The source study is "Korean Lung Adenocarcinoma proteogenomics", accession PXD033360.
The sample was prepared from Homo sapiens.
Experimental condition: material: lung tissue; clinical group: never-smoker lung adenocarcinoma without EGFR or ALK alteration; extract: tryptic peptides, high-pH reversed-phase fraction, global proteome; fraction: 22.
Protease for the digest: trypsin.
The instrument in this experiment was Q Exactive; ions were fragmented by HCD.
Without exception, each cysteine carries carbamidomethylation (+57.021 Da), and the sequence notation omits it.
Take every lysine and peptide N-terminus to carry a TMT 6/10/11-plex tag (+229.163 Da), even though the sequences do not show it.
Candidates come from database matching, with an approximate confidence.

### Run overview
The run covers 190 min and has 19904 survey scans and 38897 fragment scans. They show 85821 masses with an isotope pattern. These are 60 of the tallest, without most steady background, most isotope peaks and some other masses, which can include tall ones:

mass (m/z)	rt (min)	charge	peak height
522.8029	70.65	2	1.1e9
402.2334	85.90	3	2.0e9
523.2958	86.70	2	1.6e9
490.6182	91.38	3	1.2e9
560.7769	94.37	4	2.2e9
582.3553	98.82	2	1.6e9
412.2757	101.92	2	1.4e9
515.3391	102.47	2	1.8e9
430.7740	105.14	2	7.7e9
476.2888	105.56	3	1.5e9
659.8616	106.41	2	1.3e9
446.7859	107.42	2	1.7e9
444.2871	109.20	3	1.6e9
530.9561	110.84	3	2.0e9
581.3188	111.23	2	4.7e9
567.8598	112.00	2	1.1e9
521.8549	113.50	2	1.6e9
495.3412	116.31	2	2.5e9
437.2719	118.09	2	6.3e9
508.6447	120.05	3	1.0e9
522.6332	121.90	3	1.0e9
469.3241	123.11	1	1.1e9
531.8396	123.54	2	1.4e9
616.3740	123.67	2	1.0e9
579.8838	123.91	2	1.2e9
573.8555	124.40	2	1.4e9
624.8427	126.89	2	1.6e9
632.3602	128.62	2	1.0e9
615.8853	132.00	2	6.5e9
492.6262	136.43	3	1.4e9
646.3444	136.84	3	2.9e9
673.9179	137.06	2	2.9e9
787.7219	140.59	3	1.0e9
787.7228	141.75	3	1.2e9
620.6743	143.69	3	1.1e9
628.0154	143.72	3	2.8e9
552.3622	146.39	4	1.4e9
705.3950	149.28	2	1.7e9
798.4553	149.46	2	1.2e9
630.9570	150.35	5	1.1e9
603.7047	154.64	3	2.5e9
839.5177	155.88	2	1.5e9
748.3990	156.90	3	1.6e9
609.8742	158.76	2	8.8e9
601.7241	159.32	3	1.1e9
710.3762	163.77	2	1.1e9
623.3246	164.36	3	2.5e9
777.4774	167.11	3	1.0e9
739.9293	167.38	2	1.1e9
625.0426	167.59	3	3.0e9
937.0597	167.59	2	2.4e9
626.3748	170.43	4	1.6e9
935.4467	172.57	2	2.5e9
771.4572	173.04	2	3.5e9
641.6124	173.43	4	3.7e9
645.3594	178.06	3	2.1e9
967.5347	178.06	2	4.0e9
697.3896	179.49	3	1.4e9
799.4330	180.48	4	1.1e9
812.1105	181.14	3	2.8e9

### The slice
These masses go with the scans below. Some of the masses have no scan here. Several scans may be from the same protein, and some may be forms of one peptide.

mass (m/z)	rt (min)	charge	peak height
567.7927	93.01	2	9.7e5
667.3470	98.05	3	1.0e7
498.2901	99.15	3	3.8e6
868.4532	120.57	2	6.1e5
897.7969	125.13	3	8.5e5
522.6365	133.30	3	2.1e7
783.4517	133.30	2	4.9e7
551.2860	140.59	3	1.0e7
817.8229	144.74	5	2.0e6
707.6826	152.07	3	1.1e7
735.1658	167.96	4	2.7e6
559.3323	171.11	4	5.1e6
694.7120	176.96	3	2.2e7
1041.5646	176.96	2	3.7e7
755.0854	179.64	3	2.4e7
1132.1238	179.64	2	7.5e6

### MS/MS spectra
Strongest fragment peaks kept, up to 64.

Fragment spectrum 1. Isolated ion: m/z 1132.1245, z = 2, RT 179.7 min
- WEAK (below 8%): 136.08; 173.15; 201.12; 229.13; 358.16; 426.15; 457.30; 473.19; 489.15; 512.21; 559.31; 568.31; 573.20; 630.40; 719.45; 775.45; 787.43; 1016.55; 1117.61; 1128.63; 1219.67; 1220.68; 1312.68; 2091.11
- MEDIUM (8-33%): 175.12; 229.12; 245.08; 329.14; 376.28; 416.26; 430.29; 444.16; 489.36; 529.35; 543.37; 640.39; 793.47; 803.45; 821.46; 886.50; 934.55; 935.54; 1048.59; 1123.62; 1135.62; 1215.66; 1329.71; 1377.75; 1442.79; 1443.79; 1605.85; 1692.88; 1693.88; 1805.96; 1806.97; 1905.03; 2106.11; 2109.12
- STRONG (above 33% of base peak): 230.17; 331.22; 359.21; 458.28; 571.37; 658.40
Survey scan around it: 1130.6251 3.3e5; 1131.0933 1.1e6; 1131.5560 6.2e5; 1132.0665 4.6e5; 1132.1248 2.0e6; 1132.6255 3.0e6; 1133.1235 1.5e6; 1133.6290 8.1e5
Match: EVLSYLNSLEVEELGLAR
Estimated probability: 0.99
Close rivals: none found
Protein: Testis-specific Y-encoded-like protein 5 (TSPYL5, Q86VY4)
Peak identities: 359.21 = b1 | 458.28 = b2 | 658.40 = b4 | 571.37 = b3 | 230.17 = cleaved tag | 331.22 = a1 | 430.29 = a2 | 1693.88 = y15 M+1 | 821.46 = b5 | 529.35 = y5 | 1692.88 = y15 | 1806.97 = y16 M+1 | 175.12 = y1 | 1329.71 = y12 | 934.55 = b6 | 886.50 = y8 | 1443.79 = y13 M+1 | 1605.85 = b12 | 803.45 = b5-H2O | 1048.59 = b7 | 1805.96 = y16 | 1442.79 = y13 | 640.39 = b4-H2O | 1215.66 = y11 | 1135.62 = b8 | 1123.62 = parent-NH3^2+ | 543.37 = a3 | 1377.75 = b10 | 416.26 = y4 | 793.47 = a5 | 229.12 = int(EV) | 787.43 = y7 | 358.16 = int(EVE) | 1312.68 = y12-NH3 | 630.40 = a4 | 1128.63 = y10 | 201.12 = int(LS) | 136.08 = imm Y | 1117.61 = b8-H2O | 229.13 = y2-NH3

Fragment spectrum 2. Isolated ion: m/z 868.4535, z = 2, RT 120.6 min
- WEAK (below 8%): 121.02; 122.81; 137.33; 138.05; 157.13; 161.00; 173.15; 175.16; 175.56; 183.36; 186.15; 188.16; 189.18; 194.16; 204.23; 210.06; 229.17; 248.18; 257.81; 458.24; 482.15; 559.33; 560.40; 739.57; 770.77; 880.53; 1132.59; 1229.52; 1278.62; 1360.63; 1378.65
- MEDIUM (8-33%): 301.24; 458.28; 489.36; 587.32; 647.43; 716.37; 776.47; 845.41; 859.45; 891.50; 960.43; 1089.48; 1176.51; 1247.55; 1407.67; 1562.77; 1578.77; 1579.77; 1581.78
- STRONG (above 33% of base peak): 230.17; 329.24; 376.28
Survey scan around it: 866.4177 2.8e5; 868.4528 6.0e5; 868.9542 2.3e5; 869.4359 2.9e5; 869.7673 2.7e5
Match: VEEEEDESALK
Estimated probability: 0.99
Close rivals: none found
Protein: DNA replication licensing factor MCM6 (MCM6, Q14566)
Peak identities: 230.17 = cleaved tag | 376.28 = y1 | 329.24 = b1 | 776.47 = y5 | 960.43 = b6 | 301.24 = a1 | 458.28 = b2 | 845.41 = b5 | 647.43 = y4 | 489.36 = y2 | 1407.67 = y10 | 716.37 = b4 | 1176.51 = b8 | 587.32 = b3 | 1089.48 = b7 | 1247.55 = b9 | 859.45 = parent-H2O^2+ | 891.50 = y6 | 560.40 = y3 | 1360.63 = b10 | 1278.62 = y9 | 559.33 = a3

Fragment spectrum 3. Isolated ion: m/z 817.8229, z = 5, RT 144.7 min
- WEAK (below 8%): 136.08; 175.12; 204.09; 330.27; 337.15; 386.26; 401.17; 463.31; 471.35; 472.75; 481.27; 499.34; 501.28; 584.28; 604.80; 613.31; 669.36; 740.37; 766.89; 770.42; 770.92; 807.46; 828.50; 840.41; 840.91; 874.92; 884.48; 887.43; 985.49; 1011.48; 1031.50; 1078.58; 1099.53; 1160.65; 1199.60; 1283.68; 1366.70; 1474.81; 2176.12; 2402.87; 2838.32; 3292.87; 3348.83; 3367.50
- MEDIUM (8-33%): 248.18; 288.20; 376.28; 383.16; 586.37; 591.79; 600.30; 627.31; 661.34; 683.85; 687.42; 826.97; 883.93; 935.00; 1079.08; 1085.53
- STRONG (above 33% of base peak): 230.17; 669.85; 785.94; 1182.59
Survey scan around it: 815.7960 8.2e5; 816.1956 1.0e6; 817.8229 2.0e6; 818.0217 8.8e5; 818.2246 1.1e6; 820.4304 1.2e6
Match: HNLFEDNM[+15.9949]ALPSESVSSLTDLKPPTGSNQASPAR
Estimated probability: 0.90
Close rivals: none found
Protein: Protein Niban 1 (NIBAN1, Q9BZQ8)
Peak identities: 1182.59 = y12 | 230.17 = cleaved tag | 591.79 = y12^2+ | 687.42 = int(TDLK) | 935.00 = y16^2+ | 826.97 = y14^2+ | 586.37 = int(DLK) | 1085.53 = y11 | 770.92 = y13^2+ M+1 | 1366.70 = b10-CH4SO | 501.28 = y5 | 770.42 = y13^2+ | 884.48 = y15^2+ | 175.12 = y1 | 985.49 = b6 | 1099.53 = b7 | 887.43 = y9 | 1078.58 = y19^2+ | 481.27 = b2 | 401.17 = int(PSES)

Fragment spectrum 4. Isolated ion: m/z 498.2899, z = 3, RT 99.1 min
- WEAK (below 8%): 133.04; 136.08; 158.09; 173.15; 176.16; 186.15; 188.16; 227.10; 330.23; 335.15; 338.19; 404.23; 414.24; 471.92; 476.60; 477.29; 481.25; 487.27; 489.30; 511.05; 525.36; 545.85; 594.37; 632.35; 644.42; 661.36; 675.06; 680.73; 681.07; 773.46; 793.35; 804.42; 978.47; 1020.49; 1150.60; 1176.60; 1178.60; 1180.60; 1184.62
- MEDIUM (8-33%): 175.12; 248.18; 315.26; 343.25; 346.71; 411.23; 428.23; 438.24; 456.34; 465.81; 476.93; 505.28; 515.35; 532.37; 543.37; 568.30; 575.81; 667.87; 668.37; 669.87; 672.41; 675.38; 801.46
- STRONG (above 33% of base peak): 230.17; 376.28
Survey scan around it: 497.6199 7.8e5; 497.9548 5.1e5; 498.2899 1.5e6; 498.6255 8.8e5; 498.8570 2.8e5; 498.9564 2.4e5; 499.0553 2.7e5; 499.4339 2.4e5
Match: IISEECRK
Estimated probability: 0.99
Close rivals: none found
Protein: 7-methylguanosine phosphate-specific 5'-nucleotidase (NT5C3B, Q969T7)
Peak identities: 230.17 = cleaved tag | 376.28 = y1 | 346.71 = y3^2+ | 343.25 = b1 | 456.34 = b2 | 672.41 = b4 | 315.26 = a1 | 575.81 = y7^2+ | 543.37 = b3 | 801.46 = b5 | 675.38 = y3-NH3 | 515.35 = y2-NH3 | 411.23 = y4^2+ | 773.46 = a5 | 644.42 = a4 | 338.19 = y3-NH3^2+ | 804.42 = y4-NH3 | 133.04 = imm C(cam) | 525.36 = b3-H2O | 1020.49 = y6-NH3

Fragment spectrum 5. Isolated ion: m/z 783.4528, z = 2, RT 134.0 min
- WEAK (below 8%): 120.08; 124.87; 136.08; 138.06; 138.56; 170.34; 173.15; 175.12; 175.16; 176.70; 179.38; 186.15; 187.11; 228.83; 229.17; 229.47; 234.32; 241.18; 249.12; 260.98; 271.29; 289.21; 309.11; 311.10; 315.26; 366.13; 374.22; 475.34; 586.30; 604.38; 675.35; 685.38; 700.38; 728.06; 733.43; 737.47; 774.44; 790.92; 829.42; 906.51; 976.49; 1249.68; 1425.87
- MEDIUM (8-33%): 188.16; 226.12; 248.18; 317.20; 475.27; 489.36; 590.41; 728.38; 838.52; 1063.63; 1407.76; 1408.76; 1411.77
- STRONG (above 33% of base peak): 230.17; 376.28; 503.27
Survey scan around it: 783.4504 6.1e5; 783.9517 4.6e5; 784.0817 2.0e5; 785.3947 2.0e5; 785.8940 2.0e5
Match: SGEPQTFTLK
Estimated probability: 0.99
Close rivals: none found
Protein: Integrin beta-1 (ITGB1, P05556)
Peak identities: 230.17 = cleaved tag | 503.27 = b3 | 376.28 = y1 | 1063.63 = y7 | 475.27 = a3 | 489.36 = y2 | 590.41 = y3 | 317.20 = b1 | 838.52 = y5 | 728.38 = b5 | 226.12 = int(PQ) | 774.44 = parent-H2O^2+ | 829.42 = b6 | 289.21 = a1 | 374.22 = b2 | 700.38 = a5 | 976.49 = b7 | 737.47 = y4 | 120.08 = imm F | 249.12 = int(TF)

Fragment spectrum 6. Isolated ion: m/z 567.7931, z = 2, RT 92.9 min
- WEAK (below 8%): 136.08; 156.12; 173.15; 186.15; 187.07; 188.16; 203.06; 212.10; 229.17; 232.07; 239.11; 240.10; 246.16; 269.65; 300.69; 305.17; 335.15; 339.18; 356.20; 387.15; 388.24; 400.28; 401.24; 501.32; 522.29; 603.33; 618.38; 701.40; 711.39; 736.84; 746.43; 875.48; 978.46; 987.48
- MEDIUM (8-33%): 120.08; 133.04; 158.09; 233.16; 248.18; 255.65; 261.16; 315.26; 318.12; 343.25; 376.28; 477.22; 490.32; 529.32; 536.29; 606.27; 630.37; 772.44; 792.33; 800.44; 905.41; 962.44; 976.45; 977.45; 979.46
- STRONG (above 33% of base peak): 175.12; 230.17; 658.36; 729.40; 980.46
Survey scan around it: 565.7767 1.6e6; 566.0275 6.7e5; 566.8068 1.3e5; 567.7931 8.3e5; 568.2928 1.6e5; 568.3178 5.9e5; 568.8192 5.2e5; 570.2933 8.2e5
Match: LGEEAACR
Estimated probability: 0.99
Close rivals: none found
Protein: Testis-specific Y-encoded-like protein 5 (TSPYL5, Q86VY4)
Peak identities: 230.17 = cleaved tag | 658.36 = b4 | 175.12 = y1 | 729.40 = b5 | 477.22 = y4 | 800.44 = b6 | 792.33 = y7 | 318.12 = y2-NH3 | 529.32 = b3 | 133.04 = imm C(cam) | 606.27 = y5 | 343.25 = b1 | 315.26 = a1 | 630.37 = a4 | 158.09 = y1-NH3 | 772.44 = a6 | 701.40 = a5 | 400.28 = b2 | 501.32 = a3 | 711.39 = b5-H2O | 387.15 = int(GEEA) | 239.11 = y4^2+ | 335.15 = y2

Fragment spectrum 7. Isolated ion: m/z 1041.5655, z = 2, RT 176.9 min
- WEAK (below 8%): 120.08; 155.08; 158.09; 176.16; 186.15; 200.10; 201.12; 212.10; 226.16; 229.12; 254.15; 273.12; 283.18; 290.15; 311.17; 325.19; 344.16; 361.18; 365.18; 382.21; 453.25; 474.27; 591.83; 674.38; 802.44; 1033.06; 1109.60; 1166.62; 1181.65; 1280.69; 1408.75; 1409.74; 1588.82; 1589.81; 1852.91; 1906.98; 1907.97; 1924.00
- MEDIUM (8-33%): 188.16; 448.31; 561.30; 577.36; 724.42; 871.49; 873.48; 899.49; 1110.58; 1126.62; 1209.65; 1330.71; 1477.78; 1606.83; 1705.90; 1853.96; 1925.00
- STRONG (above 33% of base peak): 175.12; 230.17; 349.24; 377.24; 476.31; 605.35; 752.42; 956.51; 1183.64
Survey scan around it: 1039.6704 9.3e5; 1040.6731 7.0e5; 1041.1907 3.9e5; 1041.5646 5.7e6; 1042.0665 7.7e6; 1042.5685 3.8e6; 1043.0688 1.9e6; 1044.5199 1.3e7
Match: FVEFFGPGVAQLSIADR
Estimated probability: 0.99
Close rivals: none found
Protein: Cytoplasmic aconitate hydratase (ACO1, P21399)
Peak identities: 377.24 = b1 | 230.17 = cleaved tag | 605.35 = b3 | 175.12 = y1 | 752.42 = b4 | 476.31 = b2 | 349.24 = a1 | 1183.64 = y12 | 956.51 = b6 | 899.49 = b5 | 1477.78 = y14 | 1330.71 = y13 | 1126.62 = y11 | 448.31 = a2 | 724.42 = a4 | 1606.83 = y15 | 577.36 = a3 | 1705.90 = y16 | 1110.58 = b8 | 873.48 = y8 | 871.49 = a5 | 1209.65 = b9 | 561.30 = y5 | 155.08 = int(GP) | 254.15 = int(PGV) | 453.25 = int(PGVAQ) | 158.09 = y1-NH3 | 1589.81 = y15-NH3 | 802.44 = y7 | 474.27 = y4 | 674.38 = y6 | 1280.69 = b10 | 344.16 = y3-NH3 | 273.12 = y2-NH3 | 1181.65 = a9 | 212.10 = int(GPG) | 361.18 = y3 | 311.17 = int(GPGV) | 1166.62 = y12-NH3 | 201.12 = int(LS) | 325.19 = int(PGVA) | 200.10 = int(AQ) | 1033.06 = parent-NH3^2+ | 229.12 = int(VE) | 290.15 = y2 | 1109.60 = y11-NH3 | 120.08 = imm F | 1588.82 = y15-H2O | 1408.75 = b11

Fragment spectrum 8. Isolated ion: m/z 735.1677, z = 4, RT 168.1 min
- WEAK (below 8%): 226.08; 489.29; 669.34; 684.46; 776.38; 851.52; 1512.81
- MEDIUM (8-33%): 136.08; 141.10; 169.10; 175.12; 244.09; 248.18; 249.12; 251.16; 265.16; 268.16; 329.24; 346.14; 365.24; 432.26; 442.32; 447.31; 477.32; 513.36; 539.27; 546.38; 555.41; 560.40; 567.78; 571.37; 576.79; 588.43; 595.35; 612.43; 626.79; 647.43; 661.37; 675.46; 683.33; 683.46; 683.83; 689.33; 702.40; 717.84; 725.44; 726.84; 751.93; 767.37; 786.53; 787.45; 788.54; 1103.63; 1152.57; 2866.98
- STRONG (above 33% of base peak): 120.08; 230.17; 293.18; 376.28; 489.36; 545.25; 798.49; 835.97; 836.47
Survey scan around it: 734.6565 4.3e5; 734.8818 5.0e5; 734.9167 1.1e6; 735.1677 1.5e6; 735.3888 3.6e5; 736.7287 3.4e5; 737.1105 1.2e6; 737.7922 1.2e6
Match: VILQDFTGVPAVVDFAAM[+15.9949]RDAVK at M+1
Estimated probability: 0.80
Close rivals: VILQDFTGVP[+15.9949]AVVDFAAMRDAVK at M+1 (0.05)
These differ only in where the modification sits.
Protein: Cytoplasmic aconitate hydratase (ACO1, P21399)
Peak identities for the first candidate: 376.28 = y1 | 230.17 = cleaved tag | 120.08 = imm F | 798.49 = b5 | 442.32 = b2 | 555.41 = b3 | 329.24 = b1 | 683.46 = b4 | 1103.63 = b8 | 268.16 = int(VPA) | 546.38 = y3

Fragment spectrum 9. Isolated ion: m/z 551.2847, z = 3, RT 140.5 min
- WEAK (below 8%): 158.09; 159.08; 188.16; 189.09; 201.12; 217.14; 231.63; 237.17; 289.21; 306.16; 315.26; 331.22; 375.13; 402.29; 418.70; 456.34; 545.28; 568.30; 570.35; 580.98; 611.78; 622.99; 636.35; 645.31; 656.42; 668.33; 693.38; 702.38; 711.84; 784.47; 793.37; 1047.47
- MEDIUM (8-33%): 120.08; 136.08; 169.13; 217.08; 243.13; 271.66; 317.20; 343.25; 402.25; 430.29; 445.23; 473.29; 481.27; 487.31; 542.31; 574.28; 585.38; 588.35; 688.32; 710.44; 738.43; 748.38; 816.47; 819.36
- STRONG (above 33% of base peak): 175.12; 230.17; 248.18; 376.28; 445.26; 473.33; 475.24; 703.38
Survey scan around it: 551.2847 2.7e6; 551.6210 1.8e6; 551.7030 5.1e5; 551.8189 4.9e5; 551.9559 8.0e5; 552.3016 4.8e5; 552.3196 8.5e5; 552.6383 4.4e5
Match: SLGTDLMNEMRR
Estimated probability: 0.99
Close rivals: none found
Protein: Integrin beta-1 (ITGB1, P05556)
Peak identities: 703.38 = b5 | 230.17 = cleaved tag | 475.24 = y7^2+ | 175.12 = y1 | 688.32 = y5-NH3 | 819.36 = y6-NH3 | 317.20 = b1 | 487.31 = b3 | 430.29 = b2 | 816.47 = b6 | 217.08 = int(TD) | 588.35 = b4 | 574.28 = y4-NH3 | 445.23 = y3-NH3 | 668.33 = y11^2+ | 189.09 = int(TD-CO) | 570.35 = b4-H2O | 1047.47 = y8-NH3 | 158.09 = y1-NH3 | 331.22 = y2 | 375.13 = int(MNE) | 402.29 = a2 | 418.70 = y6^2+ | 289.21 = a1 | 611.78 = y10^2+ | 231.63 = y3^2+ | 545.28 = parent-H2O^3+ | 159.08 = int(GT)

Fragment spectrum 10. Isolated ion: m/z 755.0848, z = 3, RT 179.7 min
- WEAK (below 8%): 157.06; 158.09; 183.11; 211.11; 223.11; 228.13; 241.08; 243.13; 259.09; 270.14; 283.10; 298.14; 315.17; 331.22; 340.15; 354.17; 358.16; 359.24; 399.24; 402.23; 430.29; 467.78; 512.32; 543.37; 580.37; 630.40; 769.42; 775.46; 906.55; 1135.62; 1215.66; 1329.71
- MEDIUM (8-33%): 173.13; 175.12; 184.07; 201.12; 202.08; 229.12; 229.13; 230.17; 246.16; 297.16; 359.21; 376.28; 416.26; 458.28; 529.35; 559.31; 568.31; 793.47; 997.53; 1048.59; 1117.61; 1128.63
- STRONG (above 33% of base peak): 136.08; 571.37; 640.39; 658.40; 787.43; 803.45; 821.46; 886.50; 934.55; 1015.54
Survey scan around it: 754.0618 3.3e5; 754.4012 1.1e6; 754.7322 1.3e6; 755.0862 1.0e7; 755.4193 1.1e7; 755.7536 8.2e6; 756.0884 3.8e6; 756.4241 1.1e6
Same neutral mass as scan 1, at another charge and at about the same time. Shared peaks include that scan's y1, y4, y5, y7, y8, y10, y11 and y12.
Match: EVLSYLNSLEVEELGLAR
Estimated probability: 0.99
Close rivals: none found
Protein: Testis-specific Y-encoded-like protein 5 (TSPYL5, Q86VY4)
Peak identities: 658.40 = b4 | 821.46 = b5 | 886.50 = y8 | 640.39 = b4-H2O | 1015.54 = y9 | 136.08 = imm Y | 787.43 = y7 | 571.37 = b3 | 803.45 = b5-H2O | 934.55 = b6 | 458.28 = b2 | 529.35 = y5 | 416.26 = y4 | 175.12 = y1 | 359.21 = b1 | 1117.61 = b8-H2O | 793.47 = a5 | 230.17 = cleaved tag | 1128.63 = y10 | 201.12 = int(LS) | 997.53 = y9-H2O | 173.13 = int(LS-CO) | 1048.59 = b7 | 202.08 = int(NS) | 184.07 = int(NS-H2O) | 229.13 = y2-NH3 | 229.12 = int(EV) | 297.16 = int(LNS-H2O) | 246.16 = y2 | 1135.62 = b8 | 259.09 = int(EE) | 359.24 = y3 | 1215.66 = y11 | 228.13 = int(LN) | 430.29 = a2 | 1329.71 = y12 | 183.11 = int(LS-H2O) | 243.13 = int(LE) | 399.24 = y4-NH3 | 630.40 = a4 | 358.16 = int(EVE) | 158.09 = y1-NH3 | 315.17 = int(LNS) | 906.55 = a6 | 331.22 = a1 | 241.08 = int(EE-H2O) | 543.37 = a3 | 769.42 = y7-H2O | 340.15 = int(EVE-H2O) | 512.32 = y5-NH3 | 211.11 = int(EV-H2O)

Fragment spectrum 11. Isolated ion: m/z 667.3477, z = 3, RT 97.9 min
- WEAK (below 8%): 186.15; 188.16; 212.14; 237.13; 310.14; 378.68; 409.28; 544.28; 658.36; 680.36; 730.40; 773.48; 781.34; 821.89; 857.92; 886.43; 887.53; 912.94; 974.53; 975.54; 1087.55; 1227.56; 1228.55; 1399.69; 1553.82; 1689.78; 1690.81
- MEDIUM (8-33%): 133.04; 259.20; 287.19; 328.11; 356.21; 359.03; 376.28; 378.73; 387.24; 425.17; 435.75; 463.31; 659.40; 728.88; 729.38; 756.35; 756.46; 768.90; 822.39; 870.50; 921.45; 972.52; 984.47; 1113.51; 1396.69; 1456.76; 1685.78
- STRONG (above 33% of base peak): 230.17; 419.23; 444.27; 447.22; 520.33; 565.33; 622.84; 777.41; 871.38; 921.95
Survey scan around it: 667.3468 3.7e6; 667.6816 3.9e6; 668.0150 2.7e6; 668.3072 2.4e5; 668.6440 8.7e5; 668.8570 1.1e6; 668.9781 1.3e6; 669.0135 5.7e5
Match: GCPPDDIENPRGSK
Estimated probability: 0.99
Close rivals: none found
Protein: Integrin beta-1 (ITGB1, P05556)
Peak identities: 447.22 = b2 | 565.33 = y8^2+ | 871.38 = b6 | 230.17 = cleaved tag | 419.23 = a2 | 777.41 = y12^2+ | 520.33 = y3 | 444.27 = y6^2+ | 622.84 = y9^2+ | 425.17 = int(PPDD) | 756.35 = b5 | 756.46 = y5-NH3 | 287.19 = b1 | 387.24 = y5^2+ | 729.38 = y11^2+ M+1 | 378.73 = y5-NH3^2+ | 728.88 = y11^2+ | 376.28 = y1 | 435.75 = y6-NH3^2+ | 768.90 = y12-NH3^2+ | 1456.76 = y11 | 328.11 = int(PDD) | 259.20 = a1 | 870.50 = y6-NH3 | 1113.51 = b8 | 463.31 = y2 | 133.04 = imm C(cam) | 984.47 = b7 | 659.40 = y4-NH3 | 544.28 = b3 | 1553.82 = y12 | 310.14 = int(PPD) | 680.36 = y10^2+ | 773.48 = y5 | 1228.55 = b9 M+1 | 1227.56 = b9 | 887.53 = y6

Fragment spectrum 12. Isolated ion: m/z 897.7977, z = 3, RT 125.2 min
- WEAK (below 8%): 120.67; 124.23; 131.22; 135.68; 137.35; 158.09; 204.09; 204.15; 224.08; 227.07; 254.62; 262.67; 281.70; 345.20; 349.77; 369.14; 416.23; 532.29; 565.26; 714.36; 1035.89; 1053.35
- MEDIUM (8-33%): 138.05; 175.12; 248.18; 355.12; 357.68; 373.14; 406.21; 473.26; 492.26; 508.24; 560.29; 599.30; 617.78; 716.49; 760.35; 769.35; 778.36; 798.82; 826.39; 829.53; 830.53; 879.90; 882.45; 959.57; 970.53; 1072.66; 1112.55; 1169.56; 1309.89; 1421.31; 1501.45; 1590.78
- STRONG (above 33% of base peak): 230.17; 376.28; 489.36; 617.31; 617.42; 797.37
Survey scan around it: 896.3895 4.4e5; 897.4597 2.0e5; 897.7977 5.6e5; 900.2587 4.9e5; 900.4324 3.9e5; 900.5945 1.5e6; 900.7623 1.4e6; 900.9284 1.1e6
Match: DAGSGPPATEGSM[+15.9949]DTLENVQLK
Estimated probability: 0.90
Close rivals: none found
Protein: Testis-specific Y-encoded-like protein 5 (TSPYL5, Q86VY4)
Peak identities: 617.31 = b5 | 617.42 = y3 | 376.28 = y1 | 489.36 = y2 | 230.17 = cleaved tag | 830.53 = y5 | 560.29 = b4 | 959.57 = y6 | 882.45 = b8 | 1112.55 = b10 | 1169.56 = b11 | 1072.66 = y7 | 473.26 = b3 | 716.49 = y4 | 599.30 = b5-H2O | 345.20 = b1 | 714.36 = b6 | 416.23 = b2

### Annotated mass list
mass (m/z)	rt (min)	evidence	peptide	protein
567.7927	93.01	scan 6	LGEEAACR	TSPYL5
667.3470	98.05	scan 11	GCPPDDIENPRGSK	ITGB1
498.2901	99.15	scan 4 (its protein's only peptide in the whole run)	IISEECRK	NT5C3B (rests on one peptide)
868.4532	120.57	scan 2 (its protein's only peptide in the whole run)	VEEEEDESALK	MCM6 (rests on one peptide)
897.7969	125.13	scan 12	DAGSGPPATEGSM[+15.9949]DTLENVQLK	TSPYL5
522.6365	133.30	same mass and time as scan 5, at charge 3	SGEPQTFTLK	ITGB1
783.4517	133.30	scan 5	SGEPQTFTLK	ITGB1
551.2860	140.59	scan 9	SLGTDLMNEMRR	ITGB1
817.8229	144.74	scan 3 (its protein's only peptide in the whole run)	HNLFEDNM[+15.9949]ALPSESVSSLTDLKPPTGSNQASPAR	NIBAN1 (rests on one peptide)
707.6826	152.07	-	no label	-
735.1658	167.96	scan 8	VILQDFTGVPAVVDFAAM[+15.9949]RDAVK at M+1 (site uncertain)	ACO1
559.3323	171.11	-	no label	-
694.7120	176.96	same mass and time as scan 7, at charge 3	FVEFFGPGVAQLSIADR	ACO1
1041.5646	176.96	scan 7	FVEFFGPGVAQLSIADR	ACO1
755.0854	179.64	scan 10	EVLSYLNSLEVEELGLAR	TSPYL5
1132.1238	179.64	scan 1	EVLSYLNSLEVEELGLAR	TSPYL5

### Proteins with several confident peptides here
- Scans 1, 6, 10 and 12: 3 peptides of Testis-specific Y-encoded-like protein 5 (TSPYL5, Q86VY4). These scans cover residues 73-80, 190-211 and 272-289 of its 417 residues.
- Scans 5, 9 and 11: 3 peptides of Integrin beta-1 (ITGB1, P05556). These scans cover residues 74-87, 125-134 and 164-175 of its 798 residues.
- Scans 7 and 8: 2 peptides of Cytoplasmic aconitate hydratase (ACO1, P21399). These scans cover residues 83-105 and 277-293 of its 889 residues.